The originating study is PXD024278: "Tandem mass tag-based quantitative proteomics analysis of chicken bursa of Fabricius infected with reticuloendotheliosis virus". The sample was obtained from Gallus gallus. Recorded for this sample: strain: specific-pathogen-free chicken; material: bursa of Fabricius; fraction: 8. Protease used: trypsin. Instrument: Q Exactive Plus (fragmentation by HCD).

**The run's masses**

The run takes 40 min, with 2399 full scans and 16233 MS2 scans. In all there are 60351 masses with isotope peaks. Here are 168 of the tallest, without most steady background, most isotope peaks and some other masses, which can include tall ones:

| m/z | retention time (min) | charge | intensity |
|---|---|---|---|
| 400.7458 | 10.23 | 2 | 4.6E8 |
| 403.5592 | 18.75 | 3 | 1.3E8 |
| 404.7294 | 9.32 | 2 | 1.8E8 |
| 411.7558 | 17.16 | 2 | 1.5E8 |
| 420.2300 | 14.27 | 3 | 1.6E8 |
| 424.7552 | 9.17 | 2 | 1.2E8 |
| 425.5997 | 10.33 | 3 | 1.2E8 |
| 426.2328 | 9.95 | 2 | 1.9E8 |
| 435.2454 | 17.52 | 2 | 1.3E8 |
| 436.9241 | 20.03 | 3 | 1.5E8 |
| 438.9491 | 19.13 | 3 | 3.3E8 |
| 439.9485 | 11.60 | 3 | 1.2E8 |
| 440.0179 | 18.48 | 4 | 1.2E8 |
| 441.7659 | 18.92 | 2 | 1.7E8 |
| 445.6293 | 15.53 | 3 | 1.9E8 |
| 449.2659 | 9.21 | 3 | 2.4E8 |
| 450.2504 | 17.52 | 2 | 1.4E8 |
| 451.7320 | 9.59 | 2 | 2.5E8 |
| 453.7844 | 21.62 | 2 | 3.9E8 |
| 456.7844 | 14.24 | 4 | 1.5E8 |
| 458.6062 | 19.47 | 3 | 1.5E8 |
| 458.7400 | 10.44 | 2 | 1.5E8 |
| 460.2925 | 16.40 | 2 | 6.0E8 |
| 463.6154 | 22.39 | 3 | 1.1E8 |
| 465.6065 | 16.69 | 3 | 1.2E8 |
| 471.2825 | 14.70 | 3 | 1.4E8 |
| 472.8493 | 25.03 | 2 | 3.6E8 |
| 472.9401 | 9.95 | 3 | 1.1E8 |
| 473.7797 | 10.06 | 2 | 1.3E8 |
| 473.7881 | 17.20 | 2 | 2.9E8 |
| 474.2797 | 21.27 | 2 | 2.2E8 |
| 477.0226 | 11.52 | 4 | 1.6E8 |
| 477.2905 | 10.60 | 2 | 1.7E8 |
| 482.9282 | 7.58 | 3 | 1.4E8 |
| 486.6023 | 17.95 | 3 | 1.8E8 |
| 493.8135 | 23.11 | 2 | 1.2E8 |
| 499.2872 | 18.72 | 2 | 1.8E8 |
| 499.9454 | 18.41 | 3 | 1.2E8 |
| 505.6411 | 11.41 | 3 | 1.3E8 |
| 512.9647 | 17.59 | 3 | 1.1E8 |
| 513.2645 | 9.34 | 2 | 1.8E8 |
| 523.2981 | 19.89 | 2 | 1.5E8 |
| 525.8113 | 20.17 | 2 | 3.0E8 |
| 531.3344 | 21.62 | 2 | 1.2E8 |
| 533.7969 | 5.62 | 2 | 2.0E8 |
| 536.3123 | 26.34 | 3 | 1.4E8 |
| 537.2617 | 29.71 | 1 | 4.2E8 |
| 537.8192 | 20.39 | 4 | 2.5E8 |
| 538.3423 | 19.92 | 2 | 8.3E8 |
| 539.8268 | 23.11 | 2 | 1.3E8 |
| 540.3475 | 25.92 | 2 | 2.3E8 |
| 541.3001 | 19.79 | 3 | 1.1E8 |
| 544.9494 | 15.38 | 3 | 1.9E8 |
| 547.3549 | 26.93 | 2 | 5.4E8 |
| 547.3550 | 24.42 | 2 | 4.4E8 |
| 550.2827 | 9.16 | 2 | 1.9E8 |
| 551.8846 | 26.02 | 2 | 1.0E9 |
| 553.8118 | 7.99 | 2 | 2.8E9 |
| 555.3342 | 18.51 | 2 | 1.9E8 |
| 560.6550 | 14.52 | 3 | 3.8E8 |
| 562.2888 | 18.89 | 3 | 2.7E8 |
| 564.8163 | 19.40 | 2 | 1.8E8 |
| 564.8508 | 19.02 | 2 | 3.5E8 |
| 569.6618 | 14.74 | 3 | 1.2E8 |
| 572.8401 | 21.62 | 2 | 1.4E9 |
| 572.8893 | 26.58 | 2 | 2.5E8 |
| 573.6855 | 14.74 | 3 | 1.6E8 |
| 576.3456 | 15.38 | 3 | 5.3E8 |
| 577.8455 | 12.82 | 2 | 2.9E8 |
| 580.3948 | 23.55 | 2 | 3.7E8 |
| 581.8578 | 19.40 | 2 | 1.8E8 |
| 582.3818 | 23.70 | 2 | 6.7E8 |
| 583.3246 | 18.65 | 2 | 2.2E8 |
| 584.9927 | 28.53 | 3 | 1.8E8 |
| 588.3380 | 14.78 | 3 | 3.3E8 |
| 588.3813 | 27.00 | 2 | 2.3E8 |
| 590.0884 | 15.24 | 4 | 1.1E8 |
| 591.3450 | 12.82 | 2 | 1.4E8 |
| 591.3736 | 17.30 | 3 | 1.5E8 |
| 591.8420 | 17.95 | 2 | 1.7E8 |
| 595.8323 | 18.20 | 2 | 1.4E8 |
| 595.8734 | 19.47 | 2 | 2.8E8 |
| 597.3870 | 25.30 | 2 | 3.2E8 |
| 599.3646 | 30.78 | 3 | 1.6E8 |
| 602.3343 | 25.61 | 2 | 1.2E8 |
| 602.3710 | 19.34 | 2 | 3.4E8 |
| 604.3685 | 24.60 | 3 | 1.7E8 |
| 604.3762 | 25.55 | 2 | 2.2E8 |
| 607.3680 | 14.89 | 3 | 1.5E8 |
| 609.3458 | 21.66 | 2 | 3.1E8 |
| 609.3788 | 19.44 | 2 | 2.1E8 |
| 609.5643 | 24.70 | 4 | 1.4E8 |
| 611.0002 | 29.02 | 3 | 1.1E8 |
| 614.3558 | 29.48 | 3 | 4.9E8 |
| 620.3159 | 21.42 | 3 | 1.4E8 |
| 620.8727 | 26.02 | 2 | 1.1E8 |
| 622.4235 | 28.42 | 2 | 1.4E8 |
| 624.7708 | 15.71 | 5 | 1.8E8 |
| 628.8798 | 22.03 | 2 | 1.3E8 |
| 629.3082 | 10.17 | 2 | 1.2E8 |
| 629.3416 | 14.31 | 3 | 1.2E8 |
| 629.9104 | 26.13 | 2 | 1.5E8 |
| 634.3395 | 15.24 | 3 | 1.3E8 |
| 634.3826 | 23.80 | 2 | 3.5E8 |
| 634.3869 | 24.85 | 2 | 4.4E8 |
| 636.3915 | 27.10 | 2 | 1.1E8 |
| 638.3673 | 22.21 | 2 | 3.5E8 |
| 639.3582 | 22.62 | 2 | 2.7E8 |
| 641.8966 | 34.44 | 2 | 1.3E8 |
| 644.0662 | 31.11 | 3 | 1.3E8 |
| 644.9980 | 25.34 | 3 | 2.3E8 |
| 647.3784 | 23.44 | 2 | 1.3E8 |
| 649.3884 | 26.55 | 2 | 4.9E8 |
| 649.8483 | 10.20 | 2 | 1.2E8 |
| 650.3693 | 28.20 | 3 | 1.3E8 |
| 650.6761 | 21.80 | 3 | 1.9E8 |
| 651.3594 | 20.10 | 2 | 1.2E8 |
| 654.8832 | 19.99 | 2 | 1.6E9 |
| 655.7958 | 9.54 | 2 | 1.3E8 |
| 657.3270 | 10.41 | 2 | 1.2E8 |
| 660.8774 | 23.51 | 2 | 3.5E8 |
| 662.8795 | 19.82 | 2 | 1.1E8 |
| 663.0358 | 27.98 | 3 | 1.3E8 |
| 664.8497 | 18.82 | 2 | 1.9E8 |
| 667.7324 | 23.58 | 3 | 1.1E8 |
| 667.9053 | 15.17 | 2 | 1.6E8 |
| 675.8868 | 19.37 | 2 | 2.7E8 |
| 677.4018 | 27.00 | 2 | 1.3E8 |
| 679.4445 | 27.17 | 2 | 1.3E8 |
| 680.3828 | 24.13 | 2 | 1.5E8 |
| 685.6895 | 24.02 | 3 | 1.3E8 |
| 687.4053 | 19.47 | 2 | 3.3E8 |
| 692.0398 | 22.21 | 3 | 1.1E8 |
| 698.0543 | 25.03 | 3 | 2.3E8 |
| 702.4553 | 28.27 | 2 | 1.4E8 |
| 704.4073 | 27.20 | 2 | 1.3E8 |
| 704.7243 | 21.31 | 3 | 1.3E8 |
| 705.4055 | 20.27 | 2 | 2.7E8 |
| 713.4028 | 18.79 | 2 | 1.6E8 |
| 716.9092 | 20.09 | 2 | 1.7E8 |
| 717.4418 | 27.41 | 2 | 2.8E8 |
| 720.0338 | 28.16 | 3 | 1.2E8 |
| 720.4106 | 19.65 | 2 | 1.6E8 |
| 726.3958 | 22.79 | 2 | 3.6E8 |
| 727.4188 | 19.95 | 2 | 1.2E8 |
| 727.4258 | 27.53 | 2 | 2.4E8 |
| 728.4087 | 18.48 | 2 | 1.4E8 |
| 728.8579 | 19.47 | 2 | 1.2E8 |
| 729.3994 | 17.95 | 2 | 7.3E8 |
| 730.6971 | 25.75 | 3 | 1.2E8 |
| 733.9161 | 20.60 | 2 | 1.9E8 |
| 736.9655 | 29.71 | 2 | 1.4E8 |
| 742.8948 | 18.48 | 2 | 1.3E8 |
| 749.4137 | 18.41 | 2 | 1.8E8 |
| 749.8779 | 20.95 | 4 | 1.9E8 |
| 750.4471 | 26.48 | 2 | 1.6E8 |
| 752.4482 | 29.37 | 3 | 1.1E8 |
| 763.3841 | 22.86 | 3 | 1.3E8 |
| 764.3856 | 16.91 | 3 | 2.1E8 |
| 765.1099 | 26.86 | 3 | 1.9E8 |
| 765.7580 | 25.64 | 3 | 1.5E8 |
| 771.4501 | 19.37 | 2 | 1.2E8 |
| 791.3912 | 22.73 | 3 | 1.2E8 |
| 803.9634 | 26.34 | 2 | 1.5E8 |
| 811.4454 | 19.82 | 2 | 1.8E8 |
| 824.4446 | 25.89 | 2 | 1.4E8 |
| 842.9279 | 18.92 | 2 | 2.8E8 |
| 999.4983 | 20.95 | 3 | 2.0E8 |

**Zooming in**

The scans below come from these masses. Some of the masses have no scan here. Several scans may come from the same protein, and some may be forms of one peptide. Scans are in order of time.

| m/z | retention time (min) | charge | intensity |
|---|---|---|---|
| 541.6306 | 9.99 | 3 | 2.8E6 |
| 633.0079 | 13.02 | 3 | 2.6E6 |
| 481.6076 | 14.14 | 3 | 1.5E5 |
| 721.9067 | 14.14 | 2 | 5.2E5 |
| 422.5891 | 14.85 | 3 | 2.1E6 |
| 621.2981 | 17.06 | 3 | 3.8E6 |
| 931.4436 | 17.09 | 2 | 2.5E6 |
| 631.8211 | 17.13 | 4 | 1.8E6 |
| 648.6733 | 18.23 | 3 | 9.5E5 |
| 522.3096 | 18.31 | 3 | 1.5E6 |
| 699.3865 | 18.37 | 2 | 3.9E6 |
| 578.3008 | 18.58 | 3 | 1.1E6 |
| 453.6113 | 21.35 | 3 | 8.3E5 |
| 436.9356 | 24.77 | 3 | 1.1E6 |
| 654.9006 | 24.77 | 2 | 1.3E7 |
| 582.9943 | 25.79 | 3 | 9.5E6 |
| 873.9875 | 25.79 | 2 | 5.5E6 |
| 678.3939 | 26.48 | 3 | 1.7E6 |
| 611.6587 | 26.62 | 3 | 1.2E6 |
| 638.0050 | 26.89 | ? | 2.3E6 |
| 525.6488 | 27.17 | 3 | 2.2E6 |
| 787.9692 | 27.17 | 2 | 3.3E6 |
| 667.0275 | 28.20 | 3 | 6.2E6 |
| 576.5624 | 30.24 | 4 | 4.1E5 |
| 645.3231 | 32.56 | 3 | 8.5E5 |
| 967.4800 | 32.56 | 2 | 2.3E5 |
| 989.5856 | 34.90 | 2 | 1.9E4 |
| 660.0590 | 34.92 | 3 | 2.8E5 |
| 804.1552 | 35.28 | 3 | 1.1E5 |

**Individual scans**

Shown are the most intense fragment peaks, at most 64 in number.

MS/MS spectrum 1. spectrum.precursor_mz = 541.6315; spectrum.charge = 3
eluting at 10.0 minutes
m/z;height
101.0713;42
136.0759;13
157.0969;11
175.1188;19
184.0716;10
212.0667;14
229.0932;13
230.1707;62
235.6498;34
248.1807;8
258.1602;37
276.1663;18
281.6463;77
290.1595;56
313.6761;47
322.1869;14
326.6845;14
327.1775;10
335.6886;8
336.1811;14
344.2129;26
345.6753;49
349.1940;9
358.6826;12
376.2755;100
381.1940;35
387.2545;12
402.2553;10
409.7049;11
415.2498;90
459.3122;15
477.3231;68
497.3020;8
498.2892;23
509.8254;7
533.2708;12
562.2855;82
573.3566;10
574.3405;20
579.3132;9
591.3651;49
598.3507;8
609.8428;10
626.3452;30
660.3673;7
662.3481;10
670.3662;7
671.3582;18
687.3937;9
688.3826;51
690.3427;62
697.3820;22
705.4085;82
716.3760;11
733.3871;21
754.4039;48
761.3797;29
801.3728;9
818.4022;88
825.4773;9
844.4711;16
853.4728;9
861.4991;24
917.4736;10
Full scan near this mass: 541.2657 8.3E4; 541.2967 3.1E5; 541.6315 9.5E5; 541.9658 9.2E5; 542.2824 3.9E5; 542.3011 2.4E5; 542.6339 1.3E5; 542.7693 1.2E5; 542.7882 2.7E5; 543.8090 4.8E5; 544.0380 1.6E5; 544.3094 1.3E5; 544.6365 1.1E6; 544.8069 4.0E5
Putative peptide: [+229.1629]-NAM[+15.9949]QAGVNNTK[+229.1629] as its M+1 isotope (90%)
Interpreted peaks:
376.2755,y_1
477.3231,y_2
591.3651,y_3
705.4085,y_4
861.4991,y_6
344.2129,b_1
415.2498,b_2
562.2855,b_3
690.3427,b_4
761.3797,b_5
818.4022,b_6
917.4736,b_7
459.3122,y_2-H2O
573.3566,y_3-H2O
574.3405,y_3-NH3
687.3937,y_4-H2O
688.3826,y_4-NH3
844.4711,y_6-NH3
498.2892,b_3-CH4SO
626.3452,b_4-CH4SO
697.3820,b_5-CH4SO
754.4039,b_6-CH4SO
801.3728,b_6-NH3
853.4728,b_7-CH4SO
387.2545,a_2
662.3481,a_4
733.3871,a_5
157.0969,int. GV
229.0932,int. NN
101.0713,Imm-Q
230.1707,cleaved tag

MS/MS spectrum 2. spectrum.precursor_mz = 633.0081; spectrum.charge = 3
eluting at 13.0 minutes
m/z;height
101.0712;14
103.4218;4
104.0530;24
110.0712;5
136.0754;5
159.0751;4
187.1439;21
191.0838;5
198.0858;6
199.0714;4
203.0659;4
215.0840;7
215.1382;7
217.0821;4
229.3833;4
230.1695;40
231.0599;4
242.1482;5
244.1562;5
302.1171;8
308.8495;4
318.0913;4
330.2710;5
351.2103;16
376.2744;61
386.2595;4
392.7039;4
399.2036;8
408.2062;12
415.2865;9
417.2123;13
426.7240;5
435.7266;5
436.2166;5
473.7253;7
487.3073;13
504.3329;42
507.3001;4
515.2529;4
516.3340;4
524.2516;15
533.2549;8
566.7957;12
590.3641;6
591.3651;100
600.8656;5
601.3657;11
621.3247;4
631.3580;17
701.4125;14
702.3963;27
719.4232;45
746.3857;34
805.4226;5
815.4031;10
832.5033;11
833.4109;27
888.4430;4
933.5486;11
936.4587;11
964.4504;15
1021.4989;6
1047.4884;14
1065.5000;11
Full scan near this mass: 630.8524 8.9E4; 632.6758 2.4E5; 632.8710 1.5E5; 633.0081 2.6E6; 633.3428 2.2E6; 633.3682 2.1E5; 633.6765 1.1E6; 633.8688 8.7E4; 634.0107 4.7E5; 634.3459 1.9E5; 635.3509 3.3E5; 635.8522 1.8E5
Putative peptide: K[+229.1629]GTDDSMTLQSQK[+229.1629] (98%)
Interpreted peaks:
376.2744,y_1
504.3329,y_2
591.3651,y_3
719.4232,y_4
832.5033,y_5
933.5486,y_6
415.2865,b_2
516.3340,b_3
631.3580,b_4
746.3857,b_5
833.4109,b_6
417.2123,b_6++
964.4504,b_7
1065.5000,b_8
533.2549,b_8++
487.3073,y_2-NH3
244.1562,y_2-NH3++
701.4125,y_4-H2O
702.3963,y_4-NH3
351.2103,y_4-H2O++
815.4031,b_6-H2O
408.2062,b_6-H2O++
473.7253,b_7-H2O++
1047.4884,b_8-H2O
524.2516,b_8-H2O++
330.2710,a_1
805.4226,a_6
936.4587,a_7
159.0751,int. GT
187.1439,int. TL-CO
199.0714,int. TD-H2O
203.0659,int. DS
215.1382,int. TL
217.0821,int. TD
231.0599,int. DD
242.1482,int. LQ
318.0913,int. DDS
101.0712,Imm-Q
104.0530,Imm-M
230.1695,cleaved tag

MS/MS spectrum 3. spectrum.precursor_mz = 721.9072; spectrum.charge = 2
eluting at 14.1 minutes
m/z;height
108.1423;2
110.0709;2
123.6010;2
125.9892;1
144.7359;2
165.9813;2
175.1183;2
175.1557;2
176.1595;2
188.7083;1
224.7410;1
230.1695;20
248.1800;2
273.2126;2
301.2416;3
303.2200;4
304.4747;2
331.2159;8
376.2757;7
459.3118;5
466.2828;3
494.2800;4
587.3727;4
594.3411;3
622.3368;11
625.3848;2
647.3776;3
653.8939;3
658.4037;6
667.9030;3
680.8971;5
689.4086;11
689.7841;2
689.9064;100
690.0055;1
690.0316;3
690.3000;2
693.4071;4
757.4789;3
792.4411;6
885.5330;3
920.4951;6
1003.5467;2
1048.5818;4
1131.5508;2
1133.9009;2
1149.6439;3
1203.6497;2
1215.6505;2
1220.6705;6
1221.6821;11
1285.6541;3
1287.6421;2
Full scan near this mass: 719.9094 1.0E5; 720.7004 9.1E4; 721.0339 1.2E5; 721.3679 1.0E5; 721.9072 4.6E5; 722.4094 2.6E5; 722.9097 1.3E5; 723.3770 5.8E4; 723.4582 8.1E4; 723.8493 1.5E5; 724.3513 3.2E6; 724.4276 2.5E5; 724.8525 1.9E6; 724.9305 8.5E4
Putative peptide: [+229.1629]-TYQVAQM[+15.9949]K[+229.1629] (85%)
Interpreted peaks:
376.2757,y_1
331.2159,b_1
494.2800,b_2
622.3368,b_3
792.4411,b_5
920.4951,b_6
459.3118,y_2-CH4SO
587.3727,y_3-CH4SO
658.4037,y_4-CH4SO
885.5330,y_6-CH4SO
303.2200,a_1
466.2828,a_2
594.3411,a_3
689.9064,p-CH4SO++
230.1695,cleaved tag

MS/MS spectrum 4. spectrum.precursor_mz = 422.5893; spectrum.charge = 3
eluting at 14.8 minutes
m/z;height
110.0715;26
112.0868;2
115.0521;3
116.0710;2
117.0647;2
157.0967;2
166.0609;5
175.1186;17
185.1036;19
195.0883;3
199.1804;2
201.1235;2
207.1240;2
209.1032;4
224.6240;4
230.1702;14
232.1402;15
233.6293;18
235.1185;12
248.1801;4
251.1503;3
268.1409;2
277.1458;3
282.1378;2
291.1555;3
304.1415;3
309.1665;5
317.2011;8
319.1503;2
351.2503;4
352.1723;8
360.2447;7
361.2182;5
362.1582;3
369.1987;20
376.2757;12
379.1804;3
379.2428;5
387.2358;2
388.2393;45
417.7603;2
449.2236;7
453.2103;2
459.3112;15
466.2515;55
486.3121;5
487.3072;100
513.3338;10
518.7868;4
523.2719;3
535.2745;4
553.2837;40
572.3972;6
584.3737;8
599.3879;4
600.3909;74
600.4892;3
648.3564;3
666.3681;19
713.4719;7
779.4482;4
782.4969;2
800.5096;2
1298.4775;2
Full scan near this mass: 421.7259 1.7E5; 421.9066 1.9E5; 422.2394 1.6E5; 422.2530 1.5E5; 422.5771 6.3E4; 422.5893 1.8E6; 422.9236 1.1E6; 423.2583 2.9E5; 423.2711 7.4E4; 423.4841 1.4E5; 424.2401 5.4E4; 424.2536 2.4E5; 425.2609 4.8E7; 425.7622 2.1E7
Putative peptide: [+229.1629]-SAVLLSPHGR (99%)
Interpreted peaks:
175.1186,y_1
232.1402,y_2
369.1987,y_3
185.1036,y_3++
466.2515,y_4
233.6293,y_4++
553.2837,y_5
277.1458,y_5++
666.3681,y_6
779.4482,y_7
317.2011,b_1
388.2393,b_2
487.3072,b_3
600.3909,b_4
713.4719,b_5
800.5096,b_6
352.1723,y_3-NH3
449.2236,y_4-NH3
535.2745,y_5-H2O
268.1409,y_5-H2O++
648.3564,y_6-H2O
782.4969,b_6-H2O
360.2447,a_2
459.3112,a_3
572.3972,a_4
195.0883,int. HG
201.1235,int. LS
207.1240,int. PH-CO
235.1185,int. PH
110.0715,Imm-H
112.0868,Imm-R-NH3
230.1702,cleaved tag

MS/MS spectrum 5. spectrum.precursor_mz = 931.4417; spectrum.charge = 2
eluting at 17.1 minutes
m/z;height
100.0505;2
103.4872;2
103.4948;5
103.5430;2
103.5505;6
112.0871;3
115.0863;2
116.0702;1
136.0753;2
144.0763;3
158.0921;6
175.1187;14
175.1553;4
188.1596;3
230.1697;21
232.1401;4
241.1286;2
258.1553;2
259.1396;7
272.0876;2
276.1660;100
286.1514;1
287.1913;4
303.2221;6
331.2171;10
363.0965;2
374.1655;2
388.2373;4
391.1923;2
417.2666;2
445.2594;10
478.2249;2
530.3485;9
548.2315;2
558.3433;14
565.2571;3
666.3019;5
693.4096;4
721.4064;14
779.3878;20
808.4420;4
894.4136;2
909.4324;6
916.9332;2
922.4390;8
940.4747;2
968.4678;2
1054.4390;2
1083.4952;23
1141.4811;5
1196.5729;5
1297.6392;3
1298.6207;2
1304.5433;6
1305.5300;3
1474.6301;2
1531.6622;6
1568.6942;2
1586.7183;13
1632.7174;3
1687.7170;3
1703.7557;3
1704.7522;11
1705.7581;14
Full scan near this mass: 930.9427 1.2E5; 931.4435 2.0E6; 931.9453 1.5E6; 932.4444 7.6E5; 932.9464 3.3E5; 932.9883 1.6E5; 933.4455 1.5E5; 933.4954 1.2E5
Putative peptide: [+229.1629]-TGGLYSC[+57.0215]DITSSDTR (99%)
Interpreted peaks:
175.1187,y_1
276.1660,y_2
391.1923,y_3
478.2249,y_4
565.2571,y_5
666.3019,y_6
779.3878,y_7
894.4136,y_8
1054.4390,y_9
1141.4811,y_10
1304.5433,y_11
1531.6622,y_14
331.2171,b_1
388.2373,b_2
445.2594,b_3
558.3433,b_4
721.4064,b_5
808.4420,b_6
968.4678,b_7
1083.4952,b_8
1196.5729,b_9
1586.7183,b_13
158.0921,y_1-NH3
258.1553,y_2-H2O
259.1396,y_2-NH3
374.1655,y_3-NH3
548.2315,y_5-NH3
1568.6942,b_13-H2O
303.2221,a_1
417.2666,a_3
530.3485,a_4
693.4096,a_5
940.4747,a_7
922.4390,p-H2O++
363.0965,int. SC[+57.0215]D
112.0871,Imm-R-NH3
136.0753,Imm-Y
230.1697,cleaved tag

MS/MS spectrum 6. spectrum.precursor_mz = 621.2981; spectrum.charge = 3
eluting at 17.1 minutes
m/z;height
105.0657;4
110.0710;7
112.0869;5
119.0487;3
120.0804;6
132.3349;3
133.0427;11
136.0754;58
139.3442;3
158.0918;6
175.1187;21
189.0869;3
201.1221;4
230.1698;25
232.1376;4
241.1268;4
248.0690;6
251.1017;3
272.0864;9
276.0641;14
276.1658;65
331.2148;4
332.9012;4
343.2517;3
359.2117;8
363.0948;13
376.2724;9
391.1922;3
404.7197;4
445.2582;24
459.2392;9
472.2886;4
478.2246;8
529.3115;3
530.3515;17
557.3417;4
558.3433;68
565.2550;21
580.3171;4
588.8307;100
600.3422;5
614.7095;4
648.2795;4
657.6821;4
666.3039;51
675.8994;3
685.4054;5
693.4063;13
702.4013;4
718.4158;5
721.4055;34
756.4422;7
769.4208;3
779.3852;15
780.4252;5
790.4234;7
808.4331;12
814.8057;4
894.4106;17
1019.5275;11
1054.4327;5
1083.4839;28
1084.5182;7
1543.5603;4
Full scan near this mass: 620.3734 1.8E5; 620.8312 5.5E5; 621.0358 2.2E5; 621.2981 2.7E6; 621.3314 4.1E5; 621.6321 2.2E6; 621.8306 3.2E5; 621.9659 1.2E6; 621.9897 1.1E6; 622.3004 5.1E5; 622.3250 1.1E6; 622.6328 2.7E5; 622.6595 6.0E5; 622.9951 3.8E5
Same neutral mass as scan 5, in a different charge state and at about the same time. The peaks in common include that scan's y_2, y_3, y_4, y_5, y_6, y_7, y_8 and y_9.
Putative peptide: [+229.1629]-TGGLYSC[+57.0215]DITSSDTR (99%)
Interpreted peaks:
175.1187,y_1
276.1658,y_2
391.1922,y_3
478.2246,y_4
565.2550,y_5
666.3039,y_6
779.3852,y_7
894.4106,y_8
1054.4327,y_9
331.2148,b_1
445.2582,b_3
558.3433,b_4
721.4055,b_5
808.4331,b_6
1083.4839,b_8
158.0918,y_1-NH3
790.4234,b_6-H2O
530.3515,a_4
693.4063,a_5
189.0869,int. TS
248.0690,int. SC[+57.0215]
251.1017,int. YS
276.0641,int. C[+57.0215]D
363.0948,int. SC[+57.0215]D
112.0869,Imm-R-NH3
133.0427,Imm-C(cam)
136.0754,Imm-Y
230.1698,cleaved tag

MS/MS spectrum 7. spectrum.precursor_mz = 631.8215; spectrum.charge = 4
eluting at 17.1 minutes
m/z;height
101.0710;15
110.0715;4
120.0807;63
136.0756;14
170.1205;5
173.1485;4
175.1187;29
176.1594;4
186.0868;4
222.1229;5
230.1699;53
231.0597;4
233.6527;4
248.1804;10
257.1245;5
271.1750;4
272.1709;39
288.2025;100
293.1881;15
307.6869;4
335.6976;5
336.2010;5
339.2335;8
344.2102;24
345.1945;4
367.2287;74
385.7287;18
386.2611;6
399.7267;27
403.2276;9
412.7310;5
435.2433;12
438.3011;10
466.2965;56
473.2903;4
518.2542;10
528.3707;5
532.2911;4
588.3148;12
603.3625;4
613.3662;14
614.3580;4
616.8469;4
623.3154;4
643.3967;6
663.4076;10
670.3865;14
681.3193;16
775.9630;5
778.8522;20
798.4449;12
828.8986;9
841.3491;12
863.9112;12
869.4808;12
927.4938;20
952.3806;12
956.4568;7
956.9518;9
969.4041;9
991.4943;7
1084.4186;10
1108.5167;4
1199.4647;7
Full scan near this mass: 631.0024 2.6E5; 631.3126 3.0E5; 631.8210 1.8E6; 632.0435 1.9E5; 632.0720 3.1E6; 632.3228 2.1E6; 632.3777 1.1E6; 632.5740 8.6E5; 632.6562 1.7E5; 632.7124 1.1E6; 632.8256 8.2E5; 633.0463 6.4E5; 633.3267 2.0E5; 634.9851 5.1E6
Putative peptide: not identified

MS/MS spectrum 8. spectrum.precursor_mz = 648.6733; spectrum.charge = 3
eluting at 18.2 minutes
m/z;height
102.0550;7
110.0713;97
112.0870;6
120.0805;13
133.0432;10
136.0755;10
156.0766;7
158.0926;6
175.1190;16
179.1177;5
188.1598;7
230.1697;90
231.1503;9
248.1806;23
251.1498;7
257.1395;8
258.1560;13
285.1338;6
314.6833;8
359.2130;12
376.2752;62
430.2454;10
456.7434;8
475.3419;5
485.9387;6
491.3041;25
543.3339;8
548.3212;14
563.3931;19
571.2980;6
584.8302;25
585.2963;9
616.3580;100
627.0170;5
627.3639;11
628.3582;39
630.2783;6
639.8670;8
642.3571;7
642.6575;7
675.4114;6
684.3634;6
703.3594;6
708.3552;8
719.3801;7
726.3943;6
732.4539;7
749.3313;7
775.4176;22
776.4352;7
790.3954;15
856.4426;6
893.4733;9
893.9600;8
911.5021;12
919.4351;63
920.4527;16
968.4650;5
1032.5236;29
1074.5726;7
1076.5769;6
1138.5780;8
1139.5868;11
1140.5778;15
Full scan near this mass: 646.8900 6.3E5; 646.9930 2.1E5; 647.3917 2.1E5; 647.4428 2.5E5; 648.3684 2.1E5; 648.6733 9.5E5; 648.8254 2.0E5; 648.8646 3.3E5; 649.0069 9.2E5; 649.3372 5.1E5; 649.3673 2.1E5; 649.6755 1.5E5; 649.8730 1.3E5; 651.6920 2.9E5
Putative peptide: [+229.1629]-EAIC[+57.0215]TDLHFHDK[+229.1629] (99%)
Interpreted peaks:
376.2752,y_1
491.3041,y_2
628.3582,y_3
314.6833,y_3++
775.4176,y_4
456.7434,y_5++
1140.5778,y_7
359.2130,b_1
430.2454,b_2
543.3339,b_3
703.3594,b_4
919.4351,b_6
1032.5236,b_7
585.2963,b_8++
642.6575,p-H2O+++
251.1498,int. LH
257.1395,int. HF-CO
285.1338,int. HF
102.0550,Imm-E
110.0713,Imm-H
120.0805,Imm-F
133.0432,Imm-C(cam)
230.1697,cleaved tag

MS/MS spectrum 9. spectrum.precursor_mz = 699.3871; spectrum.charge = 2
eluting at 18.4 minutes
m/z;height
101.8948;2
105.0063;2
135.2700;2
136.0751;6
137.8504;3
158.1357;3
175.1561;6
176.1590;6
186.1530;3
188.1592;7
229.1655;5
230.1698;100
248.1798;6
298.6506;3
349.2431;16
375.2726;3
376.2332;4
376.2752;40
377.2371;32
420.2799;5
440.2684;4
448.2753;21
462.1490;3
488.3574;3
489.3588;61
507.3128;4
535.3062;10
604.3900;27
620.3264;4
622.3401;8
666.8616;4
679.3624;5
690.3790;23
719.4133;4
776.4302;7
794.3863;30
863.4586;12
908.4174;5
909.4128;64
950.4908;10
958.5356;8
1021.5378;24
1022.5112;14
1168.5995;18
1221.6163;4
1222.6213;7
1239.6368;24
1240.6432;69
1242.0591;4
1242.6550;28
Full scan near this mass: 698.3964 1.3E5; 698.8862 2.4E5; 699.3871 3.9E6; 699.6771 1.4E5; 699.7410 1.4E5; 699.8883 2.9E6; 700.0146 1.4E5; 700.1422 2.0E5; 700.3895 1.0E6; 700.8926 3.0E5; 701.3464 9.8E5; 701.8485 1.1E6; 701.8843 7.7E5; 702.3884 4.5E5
Putative peptide: [+229.1629]-FASSGDDIK[+229.1629] (99%)
Interpreted peaks:
376.2752,y_1
489.3588,y_2
604.3900,y_3
719.4133,y_4
776.4302,y_5
863.4586,y_6
950.4908,y_7
1021.5378,y_8
377.2371,b_1
448.2753,b_2
535.3062,b_3
622.3401,b_4
679.3624,b_5
794.3863,b_6
909.4128,b_7
1022.5112,b_8
349.2431,a_1
420.2799,a_2
507.3128,a_3
690.3790,p-H2O++
230.1698,cleaved tag

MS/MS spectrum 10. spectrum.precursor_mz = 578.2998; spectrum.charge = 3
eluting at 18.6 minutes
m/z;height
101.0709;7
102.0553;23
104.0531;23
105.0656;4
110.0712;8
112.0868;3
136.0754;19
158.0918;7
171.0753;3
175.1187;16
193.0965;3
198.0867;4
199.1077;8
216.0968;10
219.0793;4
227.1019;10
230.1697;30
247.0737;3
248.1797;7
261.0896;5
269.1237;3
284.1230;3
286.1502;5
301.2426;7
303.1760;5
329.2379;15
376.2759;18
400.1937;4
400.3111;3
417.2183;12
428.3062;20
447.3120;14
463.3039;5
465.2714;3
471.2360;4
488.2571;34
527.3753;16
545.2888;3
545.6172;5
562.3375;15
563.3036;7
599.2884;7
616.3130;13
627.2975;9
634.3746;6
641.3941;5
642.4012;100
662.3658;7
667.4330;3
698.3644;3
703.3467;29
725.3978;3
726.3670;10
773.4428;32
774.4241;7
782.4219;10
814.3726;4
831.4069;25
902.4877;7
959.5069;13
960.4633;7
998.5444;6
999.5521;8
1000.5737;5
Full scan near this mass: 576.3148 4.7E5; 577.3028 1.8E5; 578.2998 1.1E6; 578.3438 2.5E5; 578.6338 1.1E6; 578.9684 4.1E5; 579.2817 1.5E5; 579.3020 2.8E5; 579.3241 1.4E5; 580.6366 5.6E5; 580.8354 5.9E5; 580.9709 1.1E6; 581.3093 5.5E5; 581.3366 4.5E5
Putative peptide: [+229.1629]-VVVDMEGASQANQR (99%)
Interpreted peaks:
175.1187,y_1
303.1760,y_2
417.2183,y_3
488.2571,y_4
616.3130,y_5
703.3467,y_6
831.4069,y_8
329.2379,b_1
428.3062,b_2
527.3753,b_3
642.4012,b_4
773.4428,b_5
902.4877,b_6
959.5069,b_7
158.0918,y_1-NH3
286.1502,y_2-NH3
400.1937,y_3-NH3
471.2360,y_4-NH3
599.2884,y_5-NH3
814.3726,y_8-NH3
301.2426,a_1
400.3111,a_2
198.0867,int. SQ-H2O
216.0968,int. SQ
219.0793,int. DM-CO
247.0737,int. DM
261.0896,int. ME
101.0709,Imm-Q
102.0553,Imm-E
104.0531,Imm-M
112.0868,Imm-R-NH3
230.1697,cleaved tag

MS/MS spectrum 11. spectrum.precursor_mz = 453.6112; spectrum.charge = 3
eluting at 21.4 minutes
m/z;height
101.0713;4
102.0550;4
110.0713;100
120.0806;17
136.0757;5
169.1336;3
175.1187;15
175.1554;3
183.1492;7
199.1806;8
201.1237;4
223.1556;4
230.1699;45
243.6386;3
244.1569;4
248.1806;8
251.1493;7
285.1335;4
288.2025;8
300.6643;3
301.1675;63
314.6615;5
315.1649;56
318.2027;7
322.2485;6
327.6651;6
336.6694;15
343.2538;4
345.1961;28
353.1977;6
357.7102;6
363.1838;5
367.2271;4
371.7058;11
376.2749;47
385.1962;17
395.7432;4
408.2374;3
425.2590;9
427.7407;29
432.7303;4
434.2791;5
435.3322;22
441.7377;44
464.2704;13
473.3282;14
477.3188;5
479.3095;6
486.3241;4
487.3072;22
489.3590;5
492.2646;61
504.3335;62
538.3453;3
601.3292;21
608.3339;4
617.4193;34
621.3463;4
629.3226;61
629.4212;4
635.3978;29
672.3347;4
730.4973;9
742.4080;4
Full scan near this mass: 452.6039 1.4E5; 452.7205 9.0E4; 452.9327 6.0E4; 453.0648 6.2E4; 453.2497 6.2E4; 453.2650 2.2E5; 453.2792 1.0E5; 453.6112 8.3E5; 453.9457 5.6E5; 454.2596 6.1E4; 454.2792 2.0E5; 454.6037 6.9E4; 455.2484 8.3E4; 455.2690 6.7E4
Putative peptide: [+229.1629]-DFHLIQK[+229.1629] (99%)
Interpreted peaks:
376.2749,y_1
504.3335,y_2
617.4193,y_3
730.4973,y_4
434.2791,y_5++
345.1961,b_1
492.2646,b_2
629.3226,b_3
315.1649,b_3++
742.4080,b_4
371.7058,b_4++
486.3241,y_2-H2O
487.3072,y_2-NH3
244.1569,y_2-NH3++
464.2704,a_2
601.3292,a_3
223.1556,int. HL-CO
251.1493,int. HL
285.1335,int. FH
101.0713,Imm-Q
110.0713,Imm-H
120.0806,Imm-F
230.1699,cleaved tag

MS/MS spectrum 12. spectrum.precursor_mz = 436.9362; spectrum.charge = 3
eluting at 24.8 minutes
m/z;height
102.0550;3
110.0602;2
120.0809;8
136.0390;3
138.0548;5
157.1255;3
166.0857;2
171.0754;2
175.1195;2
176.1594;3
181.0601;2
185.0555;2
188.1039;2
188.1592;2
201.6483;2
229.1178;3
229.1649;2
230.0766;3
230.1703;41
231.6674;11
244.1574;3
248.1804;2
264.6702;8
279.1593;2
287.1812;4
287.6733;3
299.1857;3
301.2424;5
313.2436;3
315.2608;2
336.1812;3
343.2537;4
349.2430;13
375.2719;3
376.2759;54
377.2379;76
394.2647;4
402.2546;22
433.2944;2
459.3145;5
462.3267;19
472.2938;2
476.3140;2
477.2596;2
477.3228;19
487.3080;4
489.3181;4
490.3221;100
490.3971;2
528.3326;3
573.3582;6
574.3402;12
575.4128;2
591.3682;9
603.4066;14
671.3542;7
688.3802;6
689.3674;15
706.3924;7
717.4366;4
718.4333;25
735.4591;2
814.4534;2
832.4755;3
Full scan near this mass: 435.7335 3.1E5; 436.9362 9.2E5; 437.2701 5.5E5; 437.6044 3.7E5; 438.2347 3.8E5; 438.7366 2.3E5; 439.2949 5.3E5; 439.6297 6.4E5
Putative peptide: [+229.1629]-FIIDNTK[+229.1629] (99%)
Interpreted peaks:
376.2759,y_1
477.3228,y_2
591.3682,y_3
706.3924,y_4
377.2379,b_1
490.3221,b_2
603.4066,b_3
718.4333,b_4
832.4755,b_5
459.3145,y_2-H2O
573.3582,y_3-H2O
574.3402,y_3-NH3
287.1812,y_3-H2O++
287.6733,y_3-NH3++
688.3802,y_4-H2O
689.3674,y_4-NH3
349.2430,a_1
462.3267,a_2
575.4128,a_3
229.1178,int. ID
230.0766,int. DN
120.0809,Imm-F
230.1703,cleaved tag

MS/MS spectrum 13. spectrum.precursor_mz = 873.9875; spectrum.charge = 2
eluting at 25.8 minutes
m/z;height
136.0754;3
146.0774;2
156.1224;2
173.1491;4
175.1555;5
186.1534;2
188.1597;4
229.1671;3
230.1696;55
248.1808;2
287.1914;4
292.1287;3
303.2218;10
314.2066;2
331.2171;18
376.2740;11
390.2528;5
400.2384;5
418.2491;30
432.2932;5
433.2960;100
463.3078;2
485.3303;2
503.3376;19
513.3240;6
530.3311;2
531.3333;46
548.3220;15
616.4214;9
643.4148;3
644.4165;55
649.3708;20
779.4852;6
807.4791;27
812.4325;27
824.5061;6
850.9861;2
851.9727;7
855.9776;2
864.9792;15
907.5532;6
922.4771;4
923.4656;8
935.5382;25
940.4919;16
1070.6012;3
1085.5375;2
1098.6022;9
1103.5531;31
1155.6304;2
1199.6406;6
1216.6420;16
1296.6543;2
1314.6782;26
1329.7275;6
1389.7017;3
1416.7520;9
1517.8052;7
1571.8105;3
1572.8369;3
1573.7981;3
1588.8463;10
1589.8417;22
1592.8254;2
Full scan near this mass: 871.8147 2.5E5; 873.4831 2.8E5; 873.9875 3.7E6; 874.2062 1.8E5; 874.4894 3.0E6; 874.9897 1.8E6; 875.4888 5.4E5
Putative peptide: [+229.1629]-TSLLYQYTDGK[+229.1629] (99%)
Interpreted peaks:
376.2740,y_1
433.2960,y_2
548.3220,y_3
649.3708,y_4
812.4325,y_5
940.4919,y_6
1103.5531,y_7
1216.6420,y_8
1329.7275,y_9
1416.7520,y_10
331.2171,b_1
418.2491,b_2
531.3333,b_3
644.4165,b_4
807.4791,b_5
935.5382,b_6
1098.6022,b_7
1199.6406,b_8
1314.6782,b_9
922.4771,y_6-H2O
923.4656,y_6-NH3
1085.5375,y_7-H2O
400.2384,b_2-H2O
513.3240,b_3-H2O
1296.6543,b_9-H2O
303.2218,a_1
390.2528,a_2
503.3376,a_3
616.4214,a_4
779.4852,a_5
1070.6012,a_7
864.9792,p-H2O++
292.1287,int. YQ
314.2066,int. SLL
136.0754,Imm-Y
230.1696,cleaved tag

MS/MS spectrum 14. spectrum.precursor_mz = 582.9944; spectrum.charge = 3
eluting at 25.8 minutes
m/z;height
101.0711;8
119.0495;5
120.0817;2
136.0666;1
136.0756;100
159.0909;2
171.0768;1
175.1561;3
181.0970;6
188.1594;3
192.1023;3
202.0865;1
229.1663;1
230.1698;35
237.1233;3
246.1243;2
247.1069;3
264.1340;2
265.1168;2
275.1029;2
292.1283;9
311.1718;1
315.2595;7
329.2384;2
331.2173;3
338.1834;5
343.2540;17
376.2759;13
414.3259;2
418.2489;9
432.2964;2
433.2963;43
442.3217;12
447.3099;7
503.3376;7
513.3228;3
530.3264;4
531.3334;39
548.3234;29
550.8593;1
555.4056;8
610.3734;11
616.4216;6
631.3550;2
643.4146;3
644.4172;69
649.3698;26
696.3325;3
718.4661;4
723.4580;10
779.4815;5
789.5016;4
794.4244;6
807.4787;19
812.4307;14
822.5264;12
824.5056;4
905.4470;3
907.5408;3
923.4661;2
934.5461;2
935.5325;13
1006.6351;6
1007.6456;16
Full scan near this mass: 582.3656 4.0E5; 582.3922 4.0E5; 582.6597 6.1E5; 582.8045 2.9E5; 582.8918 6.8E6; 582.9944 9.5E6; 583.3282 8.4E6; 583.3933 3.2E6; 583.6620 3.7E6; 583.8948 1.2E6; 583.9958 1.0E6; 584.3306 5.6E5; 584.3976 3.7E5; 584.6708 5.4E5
The same neutral mass as scan 13, at another charge and at about the same time. Recurring here: scan 13's b_4, b_5, b_6, y_1, y_2, y_3, y_4 and y_5.
Putative peptide: [+229.1629]-TSLLYQYTDGK[+229.1629] (99%)
Interpreted peaks:
376.2759,y_1
433.2963,y_2
548.3234,y_3
649.3698,y_4
812.4307,y_5
331.2173,b_1
418.2489,b_2
531.3334,b_3
644.4172,b_4
807.4787,b_5
935.5325,b_6
631.3550,y_4-H2O
794.4244,y_5-H2O
923.4661,y_6-NH3
513.3228,b_3-H2O
503.3376,a_3
616.4216,a_4
779.4815,a_5
907.5408,a_6
237.1233,int. YT-CO
247.1069,int. YT-H2O
264.1340,int. YQ-CO
265.1168,int. YT
292.1283,int. YQ
101.0711,Imm-Q
136.0756,Imm-Y
230.1698,cleaved tag

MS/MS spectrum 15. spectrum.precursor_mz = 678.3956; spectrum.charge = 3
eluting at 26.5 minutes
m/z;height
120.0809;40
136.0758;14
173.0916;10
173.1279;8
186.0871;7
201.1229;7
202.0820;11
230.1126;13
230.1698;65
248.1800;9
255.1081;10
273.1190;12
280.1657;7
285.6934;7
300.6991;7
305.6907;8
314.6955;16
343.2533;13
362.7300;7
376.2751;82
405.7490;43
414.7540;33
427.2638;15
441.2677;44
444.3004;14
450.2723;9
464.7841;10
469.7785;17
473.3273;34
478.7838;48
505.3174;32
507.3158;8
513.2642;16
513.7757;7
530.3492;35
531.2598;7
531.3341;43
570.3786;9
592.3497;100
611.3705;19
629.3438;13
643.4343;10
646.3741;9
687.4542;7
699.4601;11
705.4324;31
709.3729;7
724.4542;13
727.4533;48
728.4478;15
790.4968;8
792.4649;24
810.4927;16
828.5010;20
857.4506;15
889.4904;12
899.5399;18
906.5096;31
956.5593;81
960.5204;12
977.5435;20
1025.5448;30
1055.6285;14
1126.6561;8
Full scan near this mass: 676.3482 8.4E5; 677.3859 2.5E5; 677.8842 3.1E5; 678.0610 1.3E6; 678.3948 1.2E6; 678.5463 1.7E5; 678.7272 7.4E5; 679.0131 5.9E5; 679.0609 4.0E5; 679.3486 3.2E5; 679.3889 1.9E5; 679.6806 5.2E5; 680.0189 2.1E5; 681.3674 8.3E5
Putative peptide: [+229.1629]-ITSPVTAGVANSLSEK[+229.1629] as its M+1 isotope (99%)
Interpreted peaks:
376.2751,y_1
505.3174,y_2
592.3497,y_3
705.4324,y_4
792.4649,y_5
906.5096,y_6
977.5435,y_7
343.2533,b_1
444.3004,b_2
531.3341,b_3
727.4533,b_5
828.5010,b_6
899.5399,b_7
956.5593,b_8
1055.6285,b_9
1126.6561,b_10
960.5204,y_7-NH3
810.4927,b_6-H2O
699.4601,a_5
173.0916,int. TA
173.1279,int. VT-CO
186.0871,int. AN
201.1229,int. VT
202.0820,int. NS
230.1126,int. TAG
255.1081,int. ANS-H2O
273.1190,int. ANS
230.1698,cleaved tag

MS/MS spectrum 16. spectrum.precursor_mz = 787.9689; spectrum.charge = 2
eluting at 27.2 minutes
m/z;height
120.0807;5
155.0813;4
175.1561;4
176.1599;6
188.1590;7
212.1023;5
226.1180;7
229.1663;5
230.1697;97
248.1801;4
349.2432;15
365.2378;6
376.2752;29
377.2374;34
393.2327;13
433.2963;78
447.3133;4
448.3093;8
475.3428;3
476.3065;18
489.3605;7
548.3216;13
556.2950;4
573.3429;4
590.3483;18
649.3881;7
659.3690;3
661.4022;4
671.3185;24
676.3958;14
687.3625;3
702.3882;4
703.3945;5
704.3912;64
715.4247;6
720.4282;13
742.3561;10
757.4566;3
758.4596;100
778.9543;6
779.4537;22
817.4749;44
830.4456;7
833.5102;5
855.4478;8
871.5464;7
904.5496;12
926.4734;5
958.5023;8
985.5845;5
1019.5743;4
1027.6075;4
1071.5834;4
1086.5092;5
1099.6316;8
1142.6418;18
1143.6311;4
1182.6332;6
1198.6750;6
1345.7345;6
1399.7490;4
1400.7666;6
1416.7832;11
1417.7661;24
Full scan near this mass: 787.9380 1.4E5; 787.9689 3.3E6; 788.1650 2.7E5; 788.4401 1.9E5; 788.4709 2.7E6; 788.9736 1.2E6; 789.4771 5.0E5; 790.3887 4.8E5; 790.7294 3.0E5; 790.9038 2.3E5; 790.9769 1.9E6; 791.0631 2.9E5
Putative peptide: [+229.1629]-FVNNIPLDGK[+229.1629] (99%)
Interpreted peaks:
376.2752,y_1
433.2963,y_2
548.3216,y_3
661.4022,y_4
758.4596,y_5
871.5464,y_6
985.5845,y_7
1099.6316,y_8
377.2374,b_1
476.3065,b_2
590.3483,b_3
704.3912,b_4
817.4749,b_5
1027.6075,b_7
1142.6418,b_8
687.3625,b_4-NH3
1182.6332,b_9-NH3
349.2432,a_1
448.3093,a_2
676.3958,a_4
778.9543,p-H2O++
779.4537,p-NH3++
120.0807,Imm-F
230.1697,cleaved tag
Probable co-eluting peptide: [+229.1629]-YYDAIAC[+57.0215]LK[+229.1629], charge 2, m/z 787.94; its peaks: y_2 489.3605, b_2 556.2950, y_3 649.3881, b_3 671.3185, y_4 720.4282, b_4 742.3561, y_5 833.5102, b_5 855.4478, y_6 904.5496, b_6 926.4734, y_7 1019.5743, b_7 1086.5092

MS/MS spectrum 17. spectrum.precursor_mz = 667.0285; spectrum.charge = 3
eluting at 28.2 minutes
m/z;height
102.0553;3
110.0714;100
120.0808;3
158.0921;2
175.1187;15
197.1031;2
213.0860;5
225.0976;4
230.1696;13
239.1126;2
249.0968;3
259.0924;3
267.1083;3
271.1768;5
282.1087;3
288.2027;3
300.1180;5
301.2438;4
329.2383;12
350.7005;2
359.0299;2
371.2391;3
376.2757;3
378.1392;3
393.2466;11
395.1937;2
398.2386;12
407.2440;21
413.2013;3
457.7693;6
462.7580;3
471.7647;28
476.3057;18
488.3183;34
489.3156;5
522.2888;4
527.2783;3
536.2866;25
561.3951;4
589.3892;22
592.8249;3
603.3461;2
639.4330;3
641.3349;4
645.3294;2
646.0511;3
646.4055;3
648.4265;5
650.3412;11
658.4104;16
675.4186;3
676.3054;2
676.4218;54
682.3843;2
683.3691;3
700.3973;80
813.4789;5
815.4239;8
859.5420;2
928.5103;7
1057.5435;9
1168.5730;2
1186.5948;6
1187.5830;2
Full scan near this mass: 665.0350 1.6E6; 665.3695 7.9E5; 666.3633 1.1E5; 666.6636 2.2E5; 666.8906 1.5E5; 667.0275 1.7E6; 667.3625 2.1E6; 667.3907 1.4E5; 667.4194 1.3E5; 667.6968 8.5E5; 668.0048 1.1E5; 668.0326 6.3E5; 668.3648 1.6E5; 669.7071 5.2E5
Putative peptide: [+229.1629]-VFLSHEELDPDSIIR (99%)
Interpreted peaks:
175.1187,y_1
288.2027,y_2
488.3183,y_4
603.3461,y_5
700.3973,y_6
350.7005,y_6++
815.4239,y_7
928.5103,y_8
1057.5435,y_9
1186.5948,y_10
329.2383,b_1
476.3057,b_2
589.3892,b_3
676.4218,b_4
813.4789,b_5
407.2440,b_5++
471.7647,b_6++
536.2866,b_7++
592.8249,b_8++
650.3412,b_9++
158.0921,y_1-NH3
271.1768,y_2-NH3
682.3843,y_6-H2O
683.3691,y_6-NH3
1168.5730,y_10-H2O
658.4104,b_4-H2O
398.2386,b_5-H2O++
462.7580,b_6-H2O++
527.2783,b_7-H2O++
641.3349,b_9-H2O++
301.2438,a_1
561.3951,a_3
648.4265,a_4
197.1031,int. SH-CO
213.0860,int. DP
225.0976,int. SH
239.1126,int. HE-CO
249.0968,int. HE-H2O
259.0924,int. EE
267.1083,int. HE
282.1087,int. PDS-H2O
300.1180,int. PDS
413.2013,int. PDSI
102.0553,Imm-E
110.0714,Imm-H
120.0808,Imm-F
230.1696,cleaved tag

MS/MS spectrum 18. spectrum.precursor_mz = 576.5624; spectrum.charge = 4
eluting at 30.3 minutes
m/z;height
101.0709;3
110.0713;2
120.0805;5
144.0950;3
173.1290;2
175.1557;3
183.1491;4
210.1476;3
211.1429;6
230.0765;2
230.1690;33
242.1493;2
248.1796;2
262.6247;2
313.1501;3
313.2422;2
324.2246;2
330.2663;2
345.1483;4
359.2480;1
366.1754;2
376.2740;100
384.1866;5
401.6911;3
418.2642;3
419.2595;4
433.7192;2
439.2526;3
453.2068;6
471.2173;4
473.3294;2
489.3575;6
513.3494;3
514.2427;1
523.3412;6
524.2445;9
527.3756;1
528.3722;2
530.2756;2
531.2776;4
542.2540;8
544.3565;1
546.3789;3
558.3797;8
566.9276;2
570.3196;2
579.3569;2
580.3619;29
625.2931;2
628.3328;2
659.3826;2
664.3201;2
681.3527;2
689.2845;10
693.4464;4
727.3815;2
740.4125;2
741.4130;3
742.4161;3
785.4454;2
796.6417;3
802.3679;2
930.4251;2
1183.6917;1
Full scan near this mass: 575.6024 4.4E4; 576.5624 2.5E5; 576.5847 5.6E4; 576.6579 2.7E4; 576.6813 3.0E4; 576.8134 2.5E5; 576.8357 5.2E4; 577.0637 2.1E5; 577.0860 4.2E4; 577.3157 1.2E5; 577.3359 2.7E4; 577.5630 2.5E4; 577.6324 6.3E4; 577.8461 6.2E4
Putative peptide: none found

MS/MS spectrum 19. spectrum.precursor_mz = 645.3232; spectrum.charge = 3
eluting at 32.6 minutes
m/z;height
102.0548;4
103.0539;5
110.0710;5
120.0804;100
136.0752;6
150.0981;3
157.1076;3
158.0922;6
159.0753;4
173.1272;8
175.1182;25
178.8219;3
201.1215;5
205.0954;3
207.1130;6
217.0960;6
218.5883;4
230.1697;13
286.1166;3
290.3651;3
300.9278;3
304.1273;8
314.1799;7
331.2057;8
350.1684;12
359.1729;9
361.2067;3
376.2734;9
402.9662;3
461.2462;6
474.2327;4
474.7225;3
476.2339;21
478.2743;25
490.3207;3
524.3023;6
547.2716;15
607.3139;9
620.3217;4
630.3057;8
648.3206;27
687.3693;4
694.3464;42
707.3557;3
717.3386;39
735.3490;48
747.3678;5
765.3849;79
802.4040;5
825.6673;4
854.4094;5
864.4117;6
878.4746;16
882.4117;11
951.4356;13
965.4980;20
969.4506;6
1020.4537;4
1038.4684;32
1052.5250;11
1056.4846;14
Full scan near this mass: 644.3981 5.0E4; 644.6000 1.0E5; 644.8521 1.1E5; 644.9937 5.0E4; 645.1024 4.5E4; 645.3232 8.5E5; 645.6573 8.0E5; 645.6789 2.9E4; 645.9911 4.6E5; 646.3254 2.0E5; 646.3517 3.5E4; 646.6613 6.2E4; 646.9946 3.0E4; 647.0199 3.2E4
Putative peptide: [+229.1629]-MDATSFSSIASEFGVR (99%)
Interpreted peaks:
175.1182,y_1
331.2057,y_3
478.2743,y_4
607.3139,y_5
694.3464,y_6
765.3849,y_7
878.4746,y_8
965.4980,y_9
1052.5250,y_10
361.2067,b_1
476.2339,b_2
547.2716,b_3
648.3206,b_4
735.3490,b_5
882.4117,b_6
969.4506,b_7
1056.4846,b_8
157.1076,y_1-H2O
158.0922,y_1-NH3
314.1799,y_3-NH3
461.2462,y_4-NH3
747.3678,y_7-H2O
630.3057,b_4-H2O
717.3386,b_5-H2O
864.4117,b_6-H2O
951.4356,b_7-H2O
1038.4684,b_8-H2O
620.3217,a_4
707.3557,a_5
159.0753,int. AS
173.1272,int. SI-CO
201.1215,int. SI
205.0954,int. FG
102.0548,Imm-E
120.0804,Imm-F
230.1697,cleaved tag

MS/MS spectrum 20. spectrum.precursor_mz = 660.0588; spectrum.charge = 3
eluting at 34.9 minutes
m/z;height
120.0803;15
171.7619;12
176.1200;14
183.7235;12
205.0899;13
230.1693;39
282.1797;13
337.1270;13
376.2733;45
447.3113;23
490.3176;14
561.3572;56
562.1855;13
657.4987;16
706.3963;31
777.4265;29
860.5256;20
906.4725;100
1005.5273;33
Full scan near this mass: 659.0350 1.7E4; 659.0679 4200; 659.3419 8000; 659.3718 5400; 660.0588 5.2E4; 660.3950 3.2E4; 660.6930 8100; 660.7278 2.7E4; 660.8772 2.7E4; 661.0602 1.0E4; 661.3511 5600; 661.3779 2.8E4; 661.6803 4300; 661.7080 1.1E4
Putative peptide: [+229.1629]-FLTDAEVISLVNAK[+229.1629] (99%)
Interpreted peaks:
376.2733,y_1
447.3113,y_2
561.3572,y_3
860.5256,y_6
490.3176,b_2
706.3963,b_4
777.4265,b_5
906.4725,b_6
1005.5273,b_7
120.0803,Imm-F
230.1693,cleaved tag

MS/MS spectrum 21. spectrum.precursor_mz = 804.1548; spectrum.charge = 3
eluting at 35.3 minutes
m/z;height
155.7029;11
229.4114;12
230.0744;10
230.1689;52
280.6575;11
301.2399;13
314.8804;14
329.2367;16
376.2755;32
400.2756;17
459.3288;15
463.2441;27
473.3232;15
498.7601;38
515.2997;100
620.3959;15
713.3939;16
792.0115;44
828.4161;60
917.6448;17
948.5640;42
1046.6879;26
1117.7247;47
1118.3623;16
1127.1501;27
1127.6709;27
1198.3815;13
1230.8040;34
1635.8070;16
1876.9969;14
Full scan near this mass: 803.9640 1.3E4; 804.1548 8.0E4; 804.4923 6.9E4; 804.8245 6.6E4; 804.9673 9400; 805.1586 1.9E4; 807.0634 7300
Putative peptide: [+229.1629]-VADPTDPAALIAEALK[+229.1629]K[+229.1629] (99%)
Interpreted peaks:
376.2755,y_1
917.6448,y_4
459.3288,y_4++
1046.6879,y_5
1117.7247,y_6
1230.8040,y_7
792.0115,y_11++
948.5640,y_14++
329.2367,b_1
400.2756,b_2
515.2997,b_3
713.3939,b_5
828.4161,b_6
301.2399,a_1
230.1689,cleaved tag

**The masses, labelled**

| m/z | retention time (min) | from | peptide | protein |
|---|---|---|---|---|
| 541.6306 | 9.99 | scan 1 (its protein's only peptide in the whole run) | [+229.1629]-NAM[+15.9949]QAGVNNTK[+229.1629] as its M+1 isotope | NDUFS4 (rests on one peptide) |
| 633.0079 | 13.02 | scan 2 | K[+229.1629]GTDDSMTLQSQK[+229.1629] | chSAP18 |
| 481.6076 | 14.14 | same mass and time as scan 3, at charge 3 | [+229.1629]-TYQVAQM[+15.9949]K[+229.1629] | ABCC1 |
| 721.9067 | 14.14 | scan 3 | [+229.1629]-TYQVAQM[+15.9949]K[+229.1629] | ABCC1 |
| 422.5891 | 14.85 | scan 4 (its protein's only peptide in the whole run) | [+229.1629]-SAVLLSPHGR | KANK3 (rests on one peptide) |
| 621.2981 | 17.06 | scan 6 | [+229.1629]-TGGLYSC[+57.0215]DITSSDTR | ITGA6 |
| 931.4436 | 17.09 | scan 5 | [+229.1629]-TGGLYSC[+57.0215]DITSSDTR | ITGA6 |
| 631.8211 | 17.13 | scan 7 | unlabelled | - |
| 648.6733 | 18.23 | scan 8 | [+229.1629]-EAIC[+57.0215]TDLHFHDK[+229.1629] | STAB1 |
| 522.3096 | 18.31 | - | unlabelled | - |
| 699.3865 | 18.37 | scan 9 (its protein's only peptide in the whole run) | [+229.1629]-FASSGDDIK[+229.1629] | Uncharacterized protein (Q5F3W8) (rests on one peptide) |
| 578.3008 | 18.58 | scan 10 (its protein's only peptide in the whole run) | [+229.1629]-VVVDMEGASQANQR | WDTC1 (rests on one peptide) |
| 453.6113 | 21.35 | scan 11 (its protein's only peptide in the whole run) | [+229.1629]-DFHLIQK[+229.1629] | Uncharacterized protein (A0A1D5NTJ6) (rests on one peptide) |
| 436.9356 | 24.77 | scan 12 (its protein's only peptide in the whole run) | [+229.1629]-FIIDNTK[+229.1629] | PLAA (rests on one peptide) |
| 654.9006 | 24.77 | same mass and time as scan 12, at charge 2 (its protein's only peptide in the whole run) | [+229.1629]-FIIDNTK[+229.1629] | PLAA (rests on one peptide) |
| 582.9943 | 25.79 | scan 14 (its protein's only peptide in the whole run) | [+229.1629]-TSLLYQYTDGK[+229.1629] | RAB27A (rests on one peptide) |
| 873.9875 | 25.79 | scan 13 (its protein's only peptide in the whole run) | [+229.1629]-TSLLYQYTDGK[+229.1629] | RAB27A (rests on one peptide) |
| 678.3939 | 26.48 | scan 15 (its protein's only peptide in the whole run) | [+229.1629]-ITSPVTAGVANSLSEK[+229.1629] as its M+1 isotope | Uncharacterized protein (Q5F3W8) (rests on one peptide) |
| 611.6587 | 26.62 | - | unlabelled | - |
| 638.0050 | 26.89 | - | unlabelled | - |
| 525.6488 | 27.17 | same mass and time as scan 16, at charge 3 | [+229.1629]-FVNNIPLDGK[+229.1629] | STAB1 |
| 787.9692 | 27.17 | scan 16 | [+229.1629]-FVNNIPLDGK[+229.1629] | STAB1 |
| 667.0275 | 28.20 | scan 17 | [+229.1629]-VFLSHEELDPDSIIR | ABCC1 |
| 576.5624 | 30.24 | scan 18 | unlabelled | - |
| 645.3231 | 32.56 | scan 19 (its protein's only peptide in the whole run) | [+229.1629]-MDATSFSSIASEFGVR | TMX3 (rests on one peptide) |
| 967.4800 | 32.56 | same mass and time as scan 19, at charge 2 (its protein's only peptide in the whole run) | [+229.1629]-MDATSFSSIASEFGVR | TMX3 (rests on one peptide) |
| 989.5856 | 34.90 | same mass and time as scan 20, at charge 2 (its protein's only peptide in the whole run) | [+229.1629]-FLTDAEVISLVNAK[+229.1629] | HMGCR (rests on one peptide) |
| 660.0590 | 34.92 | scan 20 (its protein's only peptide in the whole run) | [+229.1629]-FLTDAEVISLVNAK[+229.1629] | HMGCR (rests on one peptide) |
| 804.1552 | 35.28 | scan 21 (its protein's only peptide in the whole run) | [+229.1629]-VADPTDPAALIAEALK[+229.1629]K[+229.1629] | MTFR1 (rests on one peptide) |

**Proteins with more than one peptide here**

- Scans 3 and 17: 2 peptides of Multidrug resistance-associated protein 1 (ABCC1, Q5F364). These scans cover residues 488-495 and 617-631 of its 1525 residues.
- Scans 8 and 16: 2 peptides of Stabilin 1 (STAB1, A0A8V1AH50). These scans cover residues 1235-1244 and 2213-2224 of its 2623 residues.
- Scans 9 and 15: 2 peptides of Uncharacterized protein (RCJMB04_5d16, Q5F3W8). These scans cover residues 7-15 and 566-581 of its 671 residues.